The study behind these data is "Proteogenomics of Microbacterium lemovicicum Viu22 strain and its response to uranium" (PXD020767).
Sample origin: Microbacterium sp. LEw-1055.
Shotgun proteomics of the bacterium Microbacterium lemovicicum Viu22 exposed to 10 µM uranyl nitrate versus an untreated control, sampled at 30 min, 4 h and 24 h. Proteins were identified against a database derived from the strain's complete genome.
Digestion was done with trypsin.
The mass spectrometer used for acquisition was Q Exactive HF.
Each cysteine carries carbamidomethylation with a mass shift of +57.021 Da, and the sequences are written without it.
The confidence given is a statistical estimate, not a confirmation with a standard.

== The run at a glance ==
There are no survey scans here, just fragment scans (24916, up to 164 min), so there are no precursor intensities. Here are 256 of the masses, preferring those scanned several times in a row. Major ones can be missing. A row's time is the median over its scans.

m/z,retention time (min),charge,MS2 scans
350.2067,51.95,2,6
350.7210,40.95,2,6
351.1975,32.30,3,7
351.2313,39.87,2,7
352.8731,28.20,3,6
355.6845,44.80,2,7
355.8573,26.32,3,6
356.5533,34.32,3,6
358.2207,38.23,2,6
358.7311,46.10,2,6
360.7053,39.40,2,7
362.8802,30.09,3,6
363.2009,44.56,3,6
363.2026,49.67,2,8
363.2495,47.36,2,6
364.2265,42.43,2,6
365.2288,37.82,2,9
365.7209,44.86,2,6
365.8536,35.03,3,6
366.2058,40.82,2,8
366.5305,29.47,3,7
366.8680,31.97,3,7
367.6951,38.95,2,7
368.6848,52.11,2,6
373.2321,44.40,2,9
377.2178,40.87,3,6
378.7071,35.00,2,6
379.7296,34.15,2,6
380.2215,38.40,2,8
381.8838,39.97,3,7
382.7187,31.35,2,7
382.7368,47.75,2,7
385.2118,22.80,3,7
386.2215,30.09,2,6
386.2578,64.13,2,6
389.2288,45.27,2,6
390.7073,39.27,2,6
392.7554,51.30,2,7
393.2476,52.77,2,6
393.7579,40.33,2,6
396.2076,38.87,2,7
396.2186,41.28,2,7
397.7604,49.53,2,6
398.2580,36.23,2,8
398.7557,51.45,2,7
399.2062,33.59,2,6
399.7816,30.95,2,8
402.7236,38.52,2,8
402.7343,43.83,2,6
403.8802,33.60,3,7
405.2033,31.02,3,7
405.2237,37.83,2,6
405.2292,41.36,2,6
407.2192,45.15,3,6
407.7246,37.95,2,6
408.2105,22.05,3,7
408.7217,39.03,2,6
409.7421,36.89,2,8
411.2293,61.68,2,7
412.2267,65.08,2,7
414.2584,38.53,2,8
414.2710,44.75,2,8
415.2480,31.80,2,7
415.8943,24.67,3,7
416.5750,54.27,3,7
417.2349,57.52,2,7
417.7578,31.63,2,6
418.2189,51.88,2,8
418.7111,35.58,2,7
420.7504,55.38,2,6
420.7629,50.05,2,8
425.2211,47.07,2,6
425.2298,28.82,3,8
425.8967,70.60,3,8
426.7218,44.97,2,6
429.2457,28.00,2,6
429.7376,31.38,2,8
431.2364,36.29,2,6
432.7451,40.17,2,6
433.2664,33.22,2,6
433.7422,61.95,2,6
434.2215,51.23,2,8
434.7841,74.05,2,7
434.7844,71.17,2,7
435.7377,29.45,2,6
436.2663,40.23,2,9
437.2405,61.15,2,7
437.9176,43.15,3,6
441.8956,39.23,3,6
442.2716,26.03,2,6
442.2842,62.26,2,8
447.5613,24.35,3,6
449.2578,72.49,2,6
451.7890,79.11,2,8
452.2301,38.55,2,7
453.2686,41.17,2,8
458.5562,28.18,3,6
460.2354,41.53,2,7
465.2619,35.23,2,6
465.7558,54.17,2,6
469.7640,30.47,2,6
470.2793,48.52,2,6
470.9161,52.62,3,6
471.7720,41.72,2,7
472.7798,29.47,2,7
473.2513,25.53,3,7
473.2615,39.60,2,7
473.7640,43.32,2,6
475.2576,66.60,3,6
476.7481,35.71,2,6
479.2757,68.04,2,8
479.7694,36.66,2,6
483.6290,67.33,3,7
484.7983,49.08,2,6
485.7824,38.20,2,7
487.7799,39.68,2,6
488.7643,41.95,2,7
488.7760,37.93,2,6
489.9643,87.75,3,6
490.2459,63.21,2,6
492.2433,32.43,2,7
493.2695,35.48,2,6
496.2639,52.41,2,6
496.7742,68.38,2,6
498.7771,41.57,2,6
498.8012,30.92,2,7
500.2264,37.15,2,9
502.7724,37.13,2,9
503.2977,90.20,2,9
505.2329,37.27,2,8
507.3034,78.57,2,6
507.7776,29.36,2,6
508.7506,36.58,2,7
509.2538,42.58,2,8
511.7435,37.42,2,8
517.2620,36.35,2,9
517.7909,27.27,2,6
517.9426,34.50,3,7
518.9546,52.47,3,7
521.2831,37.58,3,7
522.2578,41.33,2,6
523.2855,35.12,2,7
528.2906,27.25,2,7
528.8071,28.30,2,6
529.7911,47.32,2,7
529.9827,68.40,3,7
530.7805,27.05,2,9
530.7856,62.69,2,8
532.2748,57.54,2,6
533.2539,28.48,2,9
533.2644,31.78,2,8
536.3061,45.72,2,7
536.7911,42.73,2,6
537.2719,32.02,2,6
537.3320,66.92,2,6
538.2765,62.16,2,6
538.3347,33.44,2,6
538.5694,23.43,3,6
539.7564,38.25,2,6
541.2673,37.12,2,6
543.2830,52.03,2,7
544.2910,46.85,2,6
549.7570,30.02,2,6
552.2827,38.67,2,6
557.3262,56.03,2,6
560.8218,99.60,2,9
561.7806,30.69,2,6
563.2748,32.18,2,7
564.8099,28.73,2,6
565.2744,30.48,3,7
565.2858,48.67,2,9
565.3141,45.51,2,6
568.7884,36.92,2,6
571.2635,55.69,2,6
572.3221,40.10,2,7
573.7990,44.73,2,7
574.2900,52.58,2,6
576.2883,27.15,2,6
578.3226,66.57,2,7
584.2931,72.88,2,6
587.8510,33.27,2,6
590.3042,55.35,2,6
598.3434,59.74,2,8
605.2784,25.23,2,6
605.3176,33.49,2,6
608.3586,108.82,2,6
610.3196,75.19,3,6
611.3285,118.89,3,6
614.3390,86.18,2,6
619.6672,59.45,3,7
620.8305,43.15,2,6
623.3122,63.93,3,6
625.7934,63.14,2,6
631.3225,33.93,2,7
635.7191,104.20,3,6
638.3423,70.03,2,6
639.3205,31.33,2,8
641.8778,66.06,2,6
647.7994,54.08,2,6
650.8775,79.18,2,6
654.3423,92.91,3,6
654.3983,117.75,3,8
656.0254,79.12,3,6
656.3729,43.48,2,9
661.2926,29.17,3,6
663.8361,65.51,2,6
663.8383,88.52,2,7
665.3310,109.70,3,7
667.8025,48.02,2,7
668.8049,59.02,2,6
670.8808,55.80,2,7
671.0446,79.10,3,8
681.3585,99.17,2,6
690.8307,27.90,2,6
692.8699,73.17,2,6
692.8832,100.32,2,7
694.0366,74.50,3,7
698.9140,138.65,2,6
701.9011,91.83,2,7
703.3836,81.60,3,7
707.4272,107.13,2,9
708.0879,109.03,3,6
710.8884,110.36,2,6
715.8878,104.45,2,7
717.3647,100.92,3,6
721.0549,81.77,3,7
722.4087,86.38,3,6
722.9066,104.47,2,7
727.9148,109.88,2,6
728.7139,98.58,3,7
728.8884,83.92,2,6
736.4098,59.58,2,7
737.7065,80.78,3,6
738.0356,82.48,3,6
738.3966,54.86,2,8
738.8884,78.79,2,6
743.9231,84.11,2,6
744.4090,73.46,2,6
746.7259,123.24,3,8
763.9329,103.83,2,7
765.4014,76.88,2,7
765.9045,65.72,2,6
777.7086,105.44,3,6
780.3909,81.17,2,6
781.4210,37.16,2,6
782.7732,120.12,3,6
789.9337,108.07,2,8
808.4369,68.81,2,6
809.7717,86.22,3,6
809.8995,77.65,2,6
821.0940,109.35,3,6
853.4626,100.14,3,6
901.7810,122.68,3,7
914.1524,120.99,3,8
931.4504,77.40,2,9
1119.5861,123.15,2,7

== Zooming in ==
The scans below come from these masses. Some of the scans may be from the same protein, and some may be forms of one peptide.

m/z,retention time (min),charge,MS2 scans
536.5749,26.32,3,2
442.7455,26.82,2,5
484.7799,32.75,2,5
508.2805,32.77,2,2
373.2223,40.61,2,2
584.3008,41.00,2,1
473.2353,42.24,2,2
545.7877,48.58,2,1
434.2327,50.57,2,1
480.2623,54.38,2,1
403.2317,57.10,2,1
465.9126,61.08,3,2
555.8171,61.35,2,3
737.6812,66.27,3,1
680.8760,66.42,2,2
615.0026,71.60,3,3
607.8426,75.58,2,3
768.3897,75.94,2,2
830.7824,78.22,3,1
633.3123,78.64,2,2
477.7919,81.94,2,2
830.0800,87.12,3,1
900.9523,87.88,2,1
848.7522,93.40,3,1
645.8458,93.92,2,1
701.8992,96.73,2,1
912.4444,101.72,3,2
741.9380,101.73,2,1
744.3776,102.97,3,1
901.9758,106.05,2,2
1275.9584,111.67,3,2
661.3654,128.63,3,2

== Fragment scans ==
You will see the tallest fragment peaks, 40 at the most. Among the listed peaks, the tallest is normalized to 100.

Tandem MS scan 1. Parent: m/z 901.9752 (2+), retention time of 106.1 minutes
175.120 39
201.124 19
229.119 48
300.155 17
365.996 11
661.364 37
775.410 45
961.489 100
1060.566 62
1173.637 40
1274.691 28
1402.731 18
Putative peptide: VEATGATLVWNPEFLR
Conf.: 99%
Other candidates: none found
Peak annotations:
175.120 39 y1+
201.124 19 a2+
229.119 48 b2+
300.155 17 b3+
365.996 11 ?
661.364 37 y5+
775.410 45 y6+
961.489 100 y7+
1060.566 62 y8+
1173.637 40 y9+
1274.691 28 y10+
1402.731 18 y12+

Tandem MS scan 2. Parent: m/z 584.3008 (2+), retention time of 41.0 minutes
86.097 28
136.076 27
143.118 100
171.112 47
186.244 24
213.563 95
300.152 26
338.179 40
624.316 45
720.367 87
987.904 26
Putative peptide: GLEIMPHQSR
Conf.: 90%
Other candidates: none found
Peak annotations:
86.097 28 Imm-L/I
136.076 27 ?
143.118 100 a2+
171.112 47 b2+
186.244 24 ?
213.563 95 ?
300.152 26 b3+
338.179 40 ?
624.316 45 y5+
720.367 87 ?
987.904 26 ?

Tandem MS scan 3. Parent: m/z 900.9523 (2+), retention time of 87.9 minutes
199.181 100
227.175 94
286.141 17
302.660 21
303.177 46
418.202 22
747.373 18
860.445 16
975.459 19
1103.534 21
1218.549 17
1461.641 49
Putative peptide: LLLGDADGADLTEVDAGR
Conf.: 99%
Other candidates: none found
Peak annotations:
199.181 100 a2+
227.175 94 b2+
286.141 17 int(LGD)
302.660 21 ?
303.177 46 y3+
418.202 22 y4+
747.373 18 y7+
860.445 16 y8+
975.459 19 y9+
1103.534 21 y11+
1218.549 17 y12+
1461.641 49 y15+

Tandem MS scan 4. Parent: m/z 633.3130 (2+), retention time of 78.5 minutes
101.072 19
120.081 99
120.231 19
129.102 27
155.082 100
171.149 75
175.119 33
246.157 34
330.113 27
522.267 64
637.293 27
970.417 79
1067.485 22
Putative peptide: VVPGFEDFEAR
Conf.: 99%
Other candidates: none found
Peak annotations:
101.072 19 ?
120.081 99 Imm-F
120.231 19 ?
129.102 27 ?
155.082 100 int(PG)
171.149 75 a2+
175.119 33 y1+
246.157 34 y2+
330.113 27 ?
522.267 64 y4+
637.293 27 y5+
970.417 79 y8+
1067.485 22 y9+

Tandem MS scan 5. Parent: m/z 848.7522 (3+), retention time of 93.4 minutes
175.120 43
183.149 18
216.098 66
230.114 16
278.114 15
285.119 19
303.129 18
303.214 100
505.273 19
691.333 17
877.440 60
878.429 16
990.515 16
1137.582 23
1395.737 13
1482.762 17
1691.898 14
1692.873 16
Putative peptide: SQSAAYGGMPLSGTVFISVADSDKR
Conf.: 90%
Other candidates: none found
Peak annotations:
175.120 43 y1+
183.149 18 ?
216.098 66 b2+
230.114 16 int(SAA)
278.114 15 int(YGG)
285.119 19 b3-H2O+
303.129 18 b3+
303.214 100 y2+
505.273 19 y4+
691.333 17 y6+
877.440 60 y8+
878.429 16 ?
990.515 16 y9+
1137.582 23 y10+
1395.737 13 ?
1482.762 17 ?
1691.898 14 y16+
1692.873 16 ?

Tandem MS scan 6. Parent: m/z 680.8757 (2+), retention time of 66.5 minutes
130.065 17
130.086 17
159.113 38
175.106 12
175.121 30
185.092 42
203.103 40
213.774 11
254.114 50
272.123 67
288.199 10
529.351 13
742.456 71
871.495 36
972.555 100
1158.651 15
Putative peptide: TTSVTEGGVAAVLR
Conf.: 99%
Other candidates: none found
Peak annotations:
130.065 17 ?
130.086 17 ?
159.113 38 ?
175.106 12 a2+
175.121 30 y1+
185.092 42 b2-H2O+
203.103 40 b2+
213.774 11 ?
254.114 50 ?
272.123 67 b3-H2O+
288.199 10 y2+
529.351 13 y5+
742.456 71 y8+
871.495 36 y9+
972.555 100 y10+
1158.651 15 y12+

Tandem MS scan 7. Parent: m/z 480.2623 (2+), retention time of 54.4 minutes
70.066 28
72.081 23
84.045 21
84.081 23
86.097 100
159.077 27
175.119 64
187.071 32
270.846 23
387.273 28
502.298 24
Putative peptide: ADGTIDVLR
Conf.: 98%
Other candidates: none found
Peak annotations:
70.066 28 ?
72.081 23 Imm-V
84.045 21 ?
84.081 23 ?
86.097 100 Imm-L/I
159.077 27 a2+
175.119 64 y1+
187.071 32 b2+
270.846 23 ?
387.273 28 y3+
502.298 24 y4+

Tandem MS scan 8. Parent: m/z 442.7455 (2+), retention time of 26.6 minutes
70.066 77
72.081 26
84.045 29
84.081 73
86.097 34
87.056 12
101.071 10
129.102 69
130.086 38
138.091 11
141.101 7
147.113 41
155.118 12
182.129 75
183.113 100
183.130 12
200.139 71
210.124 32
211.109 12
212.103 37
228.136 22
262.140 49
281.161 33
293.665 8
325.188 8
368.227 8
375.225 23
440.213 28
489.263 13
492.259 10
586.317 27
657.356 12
Putative peptide: QVAPNLDK
Conf.: 99%
Other candidates: none found
Peak annotations:
70.066 77 Imm-P
72.081 26 Imm-V
84.045 29 Imm-Q-NH3
84.081 73 Imm-K-NH3
86.097 34 Imm-L/I
87.056 12 Imm-N
101.071 10 a1+
129.102 69 y1-H2O+
130.086 38 y1-NH3+
138.091 11 ?
141.101 7 ?
147.113 41 y1+
155.118 12 ?
182.129 75 ?
183.113 100 ?
183.130 12 ?
200.139 71 a2+
210.124 32 b2-H2O+
211.109 12 b2-NH3+
212.103 37 int(PN)
228.136 22 b2+
262.140 49 y2+
281.161 33 b3-H2O+
293.665 8 y5++
325.188 8 int(PNL)
368.227 8 ?
375.225 23 y3+
440.213 28 int(PNLD)
489.263 13 y4+
492.259 10 b5-H2O+
586.317 27 y5+
657.356 12 y6+

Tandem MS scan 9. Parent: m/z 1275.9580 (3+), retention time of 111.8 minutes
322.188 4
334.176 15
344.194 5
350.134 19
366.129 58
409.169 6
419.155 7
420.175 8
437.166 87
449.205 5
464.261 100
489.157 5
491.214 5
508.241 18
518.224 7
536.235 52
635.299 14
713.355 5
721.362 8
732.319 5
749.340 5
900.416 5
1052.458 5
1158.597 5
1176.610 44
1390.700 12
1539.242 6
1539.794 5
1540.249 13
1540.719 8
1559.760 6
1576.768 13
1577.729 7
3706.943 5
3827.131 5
Putative peptide: SDYAVVNPATGQTLATYPTLADADVDGRIEAADAAFR
Conf.: 90%
Other candidates: none found
Peak annotations:
322.188 4 y2+
334.176 15 int(YAV)
344.194 5 ?
350.134 19 int(DYA)
366.129 58 b3+
409.169 6 a4+
419.155 7 b4-H2O+
420.175 8 ?
437.166 87 b4+
449.205 5 int(DYAV)
464.261 100 y4+
489.157 5 ?
491.214 5 ?
508.241 18 a5+
518.224 7 b5-H2O+
536.235 52 b5+
635.299 14 b6+
713.355 5 ?
721.362 8 y7+
732.319 5 b7-NH3+
749.340 5 b7+
900.416 5 b9-NH3+
1052.458 5 ?
1158.597 5 y11-H2O+
1176.610 44 y11+
1390.700 12 y13+
1539.242 6 ?
1539.794 5 ?
1540.249 13 ?
1540.719 8 ?
1559.760 6 ?
1576.768 13 y15+
1577.729 7 ?
3706.943 5 ?
3827.131 5 ?

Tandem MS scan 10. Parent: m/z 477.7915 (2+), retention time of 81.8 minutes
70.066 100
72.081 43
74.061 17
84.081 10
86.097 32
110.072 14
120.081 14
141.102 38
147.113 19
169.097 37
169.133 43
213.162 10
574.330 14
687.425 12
Putative peptide: APVLGWALK
Conf.: 98%
Other candidates: none found
Peak annotations:
70.066 100 Imm-P
72.081 43 Imm-V
74.061 17 ?
84.081 10 Imm-K-NH3
86.097 32 Imm-L/I
110.072 14 ?
120.081 14 ?
141.102 38 a2+
147.113 19 y1+
169.097 37 b2+
169.133 43 ?
213.162 10 int(VL)
574.330 14 y5+
687.425 12 y6+

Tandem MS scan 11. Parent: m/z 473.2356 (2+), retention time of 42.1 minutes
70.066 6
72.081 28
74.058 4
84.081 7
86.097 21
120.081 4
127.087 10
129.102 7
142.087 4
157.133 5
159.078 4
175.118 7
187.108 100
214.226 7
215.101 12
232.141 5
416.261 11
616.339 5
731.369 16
Putative peptide: DVDAEALGR
Conf.: 98%
Other candidates: none found
From: N-acetyltransferase (MTE01_30000, A0A4Y3QP51, Microbacterium testaceum)
Peak annotations:
70.066 6 ?
72.081 28 Imm-V
74.058 4 ?
84.081 7 ?
86.097 21 Imm-L/I
120.081 4 ?
127.087 10 ?
129.102 7 ?
142.087 4 ?
157.133 5 ?
159.078 4 ?
175.118 7 y1+
187.108 100 a2+
214.226 7 ?
215.101 12 b2+
232.141 5 y2+
416.261 11 y4+
616.339 5 y6+
731.369 16 y7+

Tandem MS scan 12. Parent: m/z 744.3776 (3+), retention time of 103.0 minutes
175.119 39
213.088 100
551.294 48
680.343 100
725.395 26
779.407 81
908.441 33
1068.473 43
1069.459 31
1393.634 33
Putative peptide: IGGGVAGNVIPDLCEVEVNYR
Conf.: 90%
Other candidates: none found
Peak annotations:
175.119 39 y1+
213.088 100 int(PD)
551.294 48 y4+
680.343 100 y5+
725.395 26 b9+
779.407 81 y6+
908.441 33 y7+
1068.473 43 y8+
1069.459 31 ?
1393.634 33 y11+

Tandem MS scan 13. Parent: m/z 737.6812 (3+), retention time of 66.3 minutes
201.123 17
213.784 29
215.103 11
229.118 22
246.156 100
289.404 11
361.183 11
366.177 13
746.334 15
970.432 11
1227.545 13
Putative peptide: GGGGSLDVVEIDAASHNGVDDAR
Conf.: 60%
Other candidates: other (40%)
From: DNA-directed DNA polymerase (dnaX, A0A2T7WYG3, Microbacterium testaceum), if the peptide is right
Peak annotations:
201.123 17 int(SL)
213.784 29 ?
215.103 11 int(DV)
229.118 22 int(LD)
246.156 100 y2+
289.404 11 ?
361.183 11 y3+
366.177 13 ?
746.334 15 ?
970.432 11 y9+
1227.545 13 ?

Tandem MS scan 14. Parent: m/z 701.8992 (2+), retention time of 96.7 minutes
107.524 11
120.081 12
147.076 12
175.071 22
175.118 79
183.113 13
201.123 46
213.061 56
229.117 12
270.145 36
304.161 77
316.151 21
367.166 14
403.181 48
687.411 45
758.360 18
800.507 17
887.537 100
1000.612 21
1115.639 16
Putative peptide: SSLDISLAQTVLR
Conf.: 99%
Other candidates: none found
Peak annotations:
107.524 11 ?
120.081 12 ?
147.076 12 a2+
175.071 22 b2+
175.118 79 y1+
183.113 13 int(SL-H2O)
201.123 46 int(SL)
213.061 56 ?
229.117 12 int(LD)
270.145 36 b3-H2O+
304.161 77 ?
316.151 21 int(SLD)
367.166 14 ?
403.181 48 b4+
687.411 45 y6+
758.360 18 ?
800.507 17 ?
887.537 100 y8+
1000.612 21 y9+
1115.639 16 y10+

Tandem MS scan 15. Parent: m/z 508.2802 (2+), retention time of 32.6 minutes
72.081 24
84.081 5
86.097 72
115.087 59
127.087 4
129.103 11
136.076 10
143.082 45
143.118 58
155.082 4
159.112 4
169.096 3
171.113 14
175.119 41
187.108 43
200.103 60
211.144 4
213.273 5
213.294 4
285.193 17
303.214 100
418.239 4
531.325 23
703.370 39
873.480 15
Putative peptide: AAGLGDLDKR
Conf.: 99%
Other candidates: none found
Peak annotations:
72.081 24 ?
84.081 5 Imm-K-NH3
86.097 72 Imm-L/I
115.087 59 a2+
127.087 4 ?
129.103 11 ?
136.076 10 ?
143.082 45 b2+
143.118 58 int(GL-CO)
155.082 4 ?
159.112 4 ?
169.096 3 ?
171.113 14 int(GL)
175.119 41 y1+
187.108 43 ?
200.103 60 b3+
211.144 4 ?
213.273 5 ?
213.294 4 ?
285.193 17 ?
303.214 100 y2+
418.239 4 y3+
531.325 23 y4+
703.370 39 y6+
873.480 15 y8+

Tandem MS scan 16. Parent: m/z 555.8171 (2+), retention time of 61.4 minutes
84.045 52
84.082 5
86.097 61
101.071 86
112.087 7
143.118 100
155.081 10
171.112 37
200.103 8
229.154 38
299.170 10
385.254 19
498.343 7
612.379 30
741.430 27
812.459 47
Putative peptide: GLQAENIRPL
Conf.: 99%
Other candidates: none found
From: Cold-shock protein (cspA_2, A0A2K2XQD8, Microbacterium testaceum)
Peak annotations:
84.045 52 Imm-E-H2O
84.082 5 ?
86.097 61 Imm-L/I
101.071 86 Imm-Q
112.087 7 Imm-R-NH3
143.118 100 a2+
155.081 10 ?
171.112 37 b2+
200.103 8 int(QA)
229.154 38 y2+
299.170 10 b3+
385.254 19 y3+
498.343 7 y4+
612.379 30 y5+
741.430 27 y6+
812.459 47 y7+

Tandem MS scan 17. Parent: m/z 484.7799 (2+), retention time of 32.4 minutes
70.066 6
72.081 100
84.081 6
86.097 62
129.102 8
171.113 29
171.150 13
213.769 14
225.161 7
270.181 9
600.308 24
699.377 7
Putative peptide: IGVVGPNGAGK
Conf.: 85%
Other candidates: other (15%)
Peak annotations:
70.066 6 Imm-P
72.081 100 Imm-V
84.081 6 Imm-K-NH3
86.097 62 Imm-L/I
129.102 8 y1-H2O+
171.113 29 b2+
171.150 13 ?
213.769 14 ?
225.161 7 ?
270.181 9 b3+
600.308 24 y7+
699.377 7 y8+

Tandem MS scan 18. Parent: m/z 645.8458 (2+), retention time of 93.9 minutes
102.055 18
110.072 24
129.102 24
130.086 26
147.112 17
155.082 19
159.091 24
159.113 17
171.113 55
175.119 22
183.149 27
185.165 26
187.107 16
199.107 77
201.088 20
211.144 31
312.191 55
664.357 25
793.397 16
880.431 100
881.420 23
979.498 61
Putative peptide: TPLVSEVGFWR
Conf.: 99%
Other candidates: none found
Peak annotations:
102.055 18 Imm-E
110.072 24 ?
129.102 24 ?
130.086 26 ?
147.112 17 ?
155.082 19 ?
159.091 24 Imm-W
159.113 17 int(VS-CO)
171.113 55 a2+
175.119 22 y1+
183.149 27 int(PL-CO)
185.165 26 ?
187.107 16 int(VS)
199.107 77 b2+
201.088 20 ?
211.144 31 int(PL)
312.191 55 b3+
664.357 25 y5+
793.397 16 y6+
880.431 100 y7+
881.420 23 ?
979.498 61 y8+

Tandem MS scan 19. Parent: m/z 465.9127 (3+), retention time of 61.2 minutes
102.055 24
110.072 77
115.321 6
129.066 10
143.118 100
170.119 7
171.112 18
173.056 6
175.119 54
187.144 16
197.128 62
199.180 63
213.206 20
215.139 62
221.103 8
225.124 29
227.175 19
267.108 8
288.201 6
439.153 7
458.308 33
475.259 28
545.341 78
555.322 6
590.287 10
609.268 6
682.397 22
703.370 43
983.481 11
Putative peptide: ELGLGDEHSGILR
Conf.: 99%
Other candidates: none found
Peak annotations:
102.055 24 a1+
110.072 77 Imm-H
115.321 6 ?
129.066 10 ?
143.118 100 int(LG-CO)
170.119 7 ?
171.112 18 int(LG)
173.056 6 int(GD)
175.119 54 y1+
187.144 16 ?
197.128 62 ?
199.180 63 int(IL-CO)
213.206 20 ?
215.139 62 a2+
221.103 8 ?
225.124 29 b2-H2O+
227.175 19 int(IL)
267.108 8 int(EH)
288.201 6 y2+
439.153 7 int(GDEH)
458.308 33 y4+
475.259 28 ?
545.341 78 y5+
555.322 6 ?
590.287 10 ?
609.268 6 ?
682.397 22 y6+
703.370 43 ?
983.481 11 y9+

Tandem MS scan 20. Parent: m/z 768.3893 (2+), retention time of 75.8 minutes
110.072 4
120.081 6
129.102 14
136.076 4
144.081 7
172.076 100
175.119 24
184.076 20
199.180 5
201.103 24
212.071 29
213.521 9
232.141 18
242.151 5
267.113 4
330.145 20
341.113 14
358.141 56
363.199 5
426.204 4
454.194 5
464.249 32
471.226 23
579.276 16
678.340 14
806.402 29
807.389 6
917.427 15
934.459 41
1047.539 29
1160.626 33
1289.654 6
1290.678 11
Putative peptide: no reliable match

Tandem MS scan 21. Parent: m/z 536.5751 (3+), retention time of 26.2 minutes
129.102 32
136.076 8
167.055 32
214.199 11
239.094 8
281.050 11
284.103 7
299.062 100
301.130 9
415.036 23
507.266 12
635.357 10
Putative peptide: YHSEDPDEKAFGGR
Conf.: 60%
Other candidates: other (40%)
Peak annotations:
129.102 32 ?
136.076 8 Imm-Y
167.055 32 ?
214.199 11 ?
239.094 8 ?
281.050 11 ?
284.103 7 ?
299.062 100 ?
301.130 9 b2+
415.036 23 ?
507.266 12 y5+
635.357 10 y6+

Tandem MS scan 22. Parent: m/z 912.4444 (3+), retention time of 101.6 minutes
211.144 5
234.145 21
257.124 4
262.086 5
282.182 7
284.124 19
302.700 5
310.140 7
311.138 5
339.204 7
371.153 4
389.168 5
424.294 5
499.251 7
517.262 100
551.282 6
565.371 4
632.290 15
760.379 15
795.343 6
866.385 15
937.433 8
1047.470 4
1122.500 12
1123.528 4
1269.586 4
Putative peptide: ETPIAGILGDQQAATFGQAAYDPGESK
Conf.: 90%
Other candidates: none found
Peak annotations:
211.144 5 int(PI)
234.145 21 y2+
257.124 4 int(QQ)
262.086 5 ?
282.182 7 int(PIA)
284.124 19 int(PGE)
302.700 5 ?
310.140 7 b3-H2O+
311.138 5 ?
339.204 7 int(PIAG)
371.153 4 int(PGES)
389.168 5 y7-H2O++
424.294 5 ?
499.251 7 y5-H2O+
517.262 100 y5+
551.282 6 b6-H2O+
565.371 4 int(PIAGIL)
632.290 15 y6+
760.379 15 ?
795.343 6 y7+
866.385 15 y8+
937.433 8 y9+
1047.470 4 y10-H2O+
1122.500 12 y11+
1123.528 4 ?
1269.586 4 y12+

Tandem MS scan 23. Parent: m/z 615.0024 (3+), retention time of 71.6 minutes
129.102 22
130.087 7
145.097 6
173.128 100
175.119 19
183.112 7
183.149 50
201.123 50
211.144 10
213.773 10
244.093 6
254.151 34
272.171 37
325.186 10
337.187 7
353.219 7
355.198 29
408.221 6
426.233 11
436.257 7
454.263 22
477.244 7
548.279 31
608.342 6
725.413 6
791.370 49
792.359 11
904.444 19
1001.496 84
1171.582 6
Putative peptide: TVATVVTAVPLNEAQSSR
Conf.: 90%
Other candidates: none found
Peak annotations:
129.102 22 ?
130.087 7 ?
145.097 6 ?
173.128 100 a2+
175.119 19 y1+
183.112 7 b2-H2O+
183.149 50 int(PL-CO)
201.123 50 b2+
211.144 10 int(PL)
213.773 10 ?
244.093 6 int(NE)
254.151 34 b3-H2O+
272.171 37 ?
325.186 10 int(PLN)
337.187 7 ?
353.219 7 ?
355.198 29 b4-H2O+
408.221 6 ?
426.233 11 ?
436.257 7 ?
454.263 22 b5-H2O+
477.244 7 y4+
548.279 31 y5+
608.342 6 ?
725.413 6 b8-H2O+
791.370 49 y7+
792.359 11 ?
904.444 19 y8+
1001.496 84 y9+
1171.582 6 ?

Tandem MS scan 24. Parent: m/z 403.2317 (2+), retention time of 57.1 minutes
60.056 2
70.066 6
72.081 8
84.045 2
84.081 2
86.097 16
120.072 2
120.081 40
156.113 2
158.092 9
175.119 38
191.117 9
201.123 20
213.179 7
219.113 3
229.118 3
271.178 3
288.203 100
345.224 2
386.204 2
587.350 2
Putative peptide: FAEIGLR
Conf.: 98%
Other candidates: none found
Peak annotations:
60.056 2 ?
70.066 6 ?
72.081 8 ?
84.045 2 Imm-E-H2O
84.081 2 ?
86.097 16 Imm-L/I
120.072 2 ?
120.081 40 Imm-F
156.113 2 ?
158.092 9 y1-NH3+
175.119 38 y1+
191.117 9 a2+
201.123 20 ?
213.179 7 ?
219.113 3 b2+
229.118 3 ?
271.178 3 y2-NH3+
288.203 100 y2+
345.224 2 y3+
386.204 2 ?
587.350 2 y5+

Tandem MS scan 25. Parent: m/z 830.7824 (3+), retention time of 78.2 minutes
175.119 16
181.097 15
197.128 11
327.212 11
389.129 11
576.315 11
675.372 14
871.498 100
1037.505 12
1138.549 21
Putative peptide: AVRPQPTGDDTPTAVLPVVTAATGR
Conf.: 90%
Other candidates: none found
Peak annotations:
175.119 16 y1+
181.097 15 ?
197.128 11 int(PV)
327.212 11 b3+
389.129 11 int(TGDD)
576.315 11 y6+
675.372 14 y7+
871.498 100 y9+
1037.505 12 b10+
1138.549 21 b11+

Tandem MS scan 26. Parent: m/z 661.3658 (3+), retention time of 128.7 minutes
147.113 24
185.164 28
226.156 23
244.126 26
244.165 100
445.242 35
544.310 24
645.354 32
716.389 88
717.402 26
Putative peptide: SGVDPSLIDAVLVATVSNPK
Conf.: 90%
Other candidates: none found
Peak annotations:
147.113 24 y1+
185.164 28 ?
226.156 23 y2-H2O+
244.126 26 b3+
244.165 100 y2+
445.242 35 y4+
544.310 24 y5+
645.354 32 y6+
716.389 88 y7+
717.402 26 ?

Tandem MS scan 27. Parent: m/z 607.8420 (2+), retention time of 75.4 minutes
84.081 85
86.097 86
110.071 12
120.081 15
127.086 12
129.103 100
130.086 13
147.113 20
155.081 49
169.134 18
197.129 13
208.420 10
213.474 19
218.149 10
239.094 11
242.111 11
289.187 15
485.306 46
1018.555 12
Putative peptide: VPGSFELPVAAK
Conf.: 90%
Other candidates: none found
From: 6,7-dimethyl-8-ribityllumazine synthase (ribH, A0A147EN88, Microbacterium testaceum)
Peak annotations:
84.081 85 Imm-K-NH3
86.097 86 Imm-L/I
110.071 12 ?
120.081 15 Imm-F
127.086 12 int(PG-CO)
129.103 100 y1-H2O+
130.086 13 y1-NH3+
147.113 20 y1+
155.081 49 int(PG)
169.134 18 a2+
197.129 13 b2+
208.420 10 ?
213.474 19 ?
218.149 10 y2+
239.094 11 ?
242.111 11 int(PGS)
289.187 15 y3+
485.306 46 y5+
1018.555 12 y10+

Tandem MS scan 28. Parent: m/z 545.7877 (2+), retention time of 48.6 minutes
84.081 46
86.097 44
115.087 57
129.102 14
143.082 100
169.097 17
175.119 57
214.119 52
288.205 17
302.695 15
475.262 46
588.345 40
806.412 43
Putative peptide: AAAASMLASAAR
Conf.: 99%
Other candidates: none found
Peak annotations:
84.081 46 ?
86.097 44 Imm-L/I
115.087 57 a2+
129.102 14 ?
143.082 100 b2+
169.097 17 ?
175.119 57 y1+
214.119 52 b3+
288.205 17 ?
302.695 15 ?
475.262 46 y5+
588.345 40 y6+
806.412 43 y8+

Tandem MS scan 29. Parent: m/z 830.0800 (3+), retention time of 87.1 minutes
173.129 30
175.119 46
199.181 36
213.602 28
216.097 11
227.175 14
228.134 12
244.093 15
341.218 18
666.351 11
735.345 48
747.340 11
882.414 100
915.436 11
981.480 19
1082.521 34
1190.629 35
Putative peptide: QQALDHAVSISGAGATVFGCTLER
Conf.: 60%
Other candidates: other (40%)
Peak annotations:
173.129 30 ?
175.119 46 y1+
199.181 36 ?
213.602 28 ?
216.097 11 int(SGA)
227.175 14 ?
228.134 12 ?
244.093 15 ?
341.218 18 ?
666.351 11 ?
735.345 48 y6+
747.340 11 b7-NH3+
882.414 100 y7+
915.436 11 ?
981.480 19 y8+
1082.521 34 y9+
1190.629 35 ?

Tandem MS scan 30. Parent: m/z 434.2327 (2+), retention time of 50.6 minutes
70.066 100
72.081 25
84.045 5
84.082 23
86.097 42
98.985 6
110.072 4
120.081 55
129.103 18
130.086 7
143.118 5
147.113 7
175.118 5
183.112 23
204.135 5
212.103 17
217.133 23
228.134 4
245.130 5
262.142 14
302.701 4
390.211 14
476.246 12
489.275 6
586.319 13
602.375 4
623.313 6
Against scan 8, this peptide measures about 17.03 Da lighter. Recurring here: that scan's y1+, y2+, y4+ and y5+.
Putative peptide: [Gln->pyro-Glu]-QVAPNLDK
Conf.: 99%
Other candidates: none found
Peak annotations:
70.066 100 Imm-P
72.081 25 Imm-V
84.045 5 a1+
84.082 23 Imm-K-NH3
86.097 42 Imm-L/I
98.985 6 ?
110.072 4 ?
120.081 55 ?
129.103 18 y1-H2O+
130.086 7 y1-NH3+
143.118 5 ?
147.113 7 y1+
175.118 5 ?
183.112 23 a2+
204.135 5 ?
212.103 17 int(PN)
217.133 23 ?
228.134 4 int(NL)
245.130 5 ?
262.142 14 y2+
302.701 4 ?
390.211 14 ?
476.246 12 ?
489.275 6 y4+
586.319 13 y5+
602.375 4 ?
623.313 6 ?

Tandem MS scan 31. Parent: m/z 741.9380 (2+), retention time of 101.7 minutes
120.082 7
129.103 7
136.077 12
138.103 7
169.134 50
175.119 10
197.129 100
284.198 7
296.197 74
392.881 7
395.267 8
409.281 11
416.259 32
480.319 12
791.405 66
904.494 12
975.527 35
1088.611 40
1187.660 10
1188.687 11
Putative peptide: VPVVLAIPYDVAAR
Conf.: 99%
Other candidates: none found
Peak annotations:
120.082 7 ?
129.103 7 ?
136.077 12 Imm-Y
138.103 7 ?
169.134 50 a2+
175.119 10 y1+
197.129 100 b2+
284.198 7 int(VLA)
296.197 74 b3+
392.881 7 ?
395.267 8 b4+
409.281 11 int(PVVL)
416.259 32 y4+
480.319 12 int(PVVLA)
791.405 66 y7+
904.494 12 y8+
975.527 35 y9+
1088.611 40 y10+
1187.660 10 ?
1188.687 11 ?

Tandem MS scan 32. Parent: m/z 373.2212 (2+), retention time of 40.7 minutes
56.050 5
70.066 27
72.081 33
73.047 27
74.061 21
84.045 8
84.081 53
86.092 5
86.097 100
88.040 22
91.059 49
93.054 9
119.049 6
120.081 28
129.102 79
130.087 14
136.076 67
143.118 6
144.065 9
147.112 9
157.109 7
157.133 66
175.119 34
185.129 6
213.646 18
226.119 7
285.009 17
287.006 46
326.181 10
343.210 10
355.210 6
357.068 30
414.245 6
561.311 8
Putative peptide: AIFAPAR
Conf.: 70%
Other candidates: other (30%)
From: DNA-directed DNA polymerase (dnaX, A0A2T7WYG3, Microbacterium testaceum), if the peptide is right
Peak annotations:
56.050 5 ?
70.066 27 Imm-P
72.081 33 ?
73.047 27 ?
74.061 21 ?
84.045 8 ?
84.081 53 ?
86.092 5 ?
86.097 100 Imm-L/I
88.040 22 ?
91.059 49 ?
93.054 9 ?
119.049 6 ?
120.081 28 Imm-F
129.102 79 ?
130.087 14 ?
136.076 67 ?
143.118 6 ?
144.065 9 ?
147.112 9 ?
157.109 7 y1-H2O+
157.133 66 a2+
175.119 34 y1+
185.129 6 b2+
213.646 18 ?
226.119 7 ?
285.009 17 ?
287.006 46 ?
326.181 10 y3-NH3+
343.210 10 y3+
355.210 6 ?
357.068 30 ?
414.245 6 y4+
561.311 8 y5+

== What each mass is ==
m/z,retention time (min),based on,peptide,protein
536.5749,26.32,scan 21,YHSEDPDEKAFGGR (uncertain),-
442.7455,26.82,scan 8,QVAPNLDK,-
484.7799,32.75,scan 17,IGVVGPNGAGK,-
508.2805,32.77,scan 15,AAGLGDLDKR,-
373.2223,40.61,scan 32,AIFAPAR (uncertain),"dnaX, if the peptide is right"
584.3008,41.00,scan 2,GLEIMPHQSR,-
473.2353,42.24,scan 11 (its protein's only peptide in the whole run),DVDAEALGR,N-acetyltransferase (A0A4Y3QP51) (rests on one peptide)
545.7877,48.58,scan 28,AAAASMLASAAR,-
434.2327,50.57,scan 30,[Gln->pyro-Glu]-QVAPNLDK,-
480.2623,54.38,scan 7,ADGTIDVLR,-
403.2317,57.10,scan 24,FAEIGLR,-
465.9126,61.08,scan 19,ELGLGDEHSGILR,-
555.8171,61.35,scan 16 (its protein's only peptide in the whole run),GLQAENIRPL,Cold-shock protein (A0A2K2XQD8) (rests on one peptide)
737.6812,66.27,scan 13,GGGGSLDVVEIDAASHNGVDDAR (uncertain),"dnaX, if the peptide is right"
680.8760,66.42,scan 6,TTSVTEGGVAAVLR,-
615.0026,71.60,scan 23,TVATVVTAVPLNEAQSSR,-
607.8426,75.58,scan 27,VPGSFELPVAAK,ribH
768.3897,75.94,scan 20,no label,-
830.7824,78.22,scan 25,AVRPQPTGDDTPTAVLPVVTAATGR,-
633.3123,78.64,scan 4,VVPGFEDFEAR,-
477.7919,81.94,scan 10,APVLGWALK,-
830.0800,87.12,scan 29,QQALDHAVSISGAGATVFGCTLER (uncertain),-
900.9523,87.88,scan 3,LLLGDADGADLTEVDAGR,-
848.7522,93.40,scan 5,SQSAAYGGMPLSGTVFISVADSDKR,-
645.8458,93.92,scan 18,TPLVSEVGFWR,-
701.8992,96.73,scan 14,SSLDISLAQTVLR,-
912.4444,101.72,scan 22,ETPIAGILGDQQAATFGQAAYDPGESK,-
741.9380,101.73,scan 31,VPVVLAIPYDVAAR,-
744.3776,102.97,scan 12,IGGGVAGNVIPDLCEVEVNYR,-
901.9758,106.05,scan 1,VEATGATLVWNPEFLR,-
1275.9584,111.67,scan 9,SDYAVVNPATGQTLATYPTLADADVDGRIEAADAAFR,-
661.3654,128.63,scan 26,SGVDPSLIDAVLVATVSNPK,-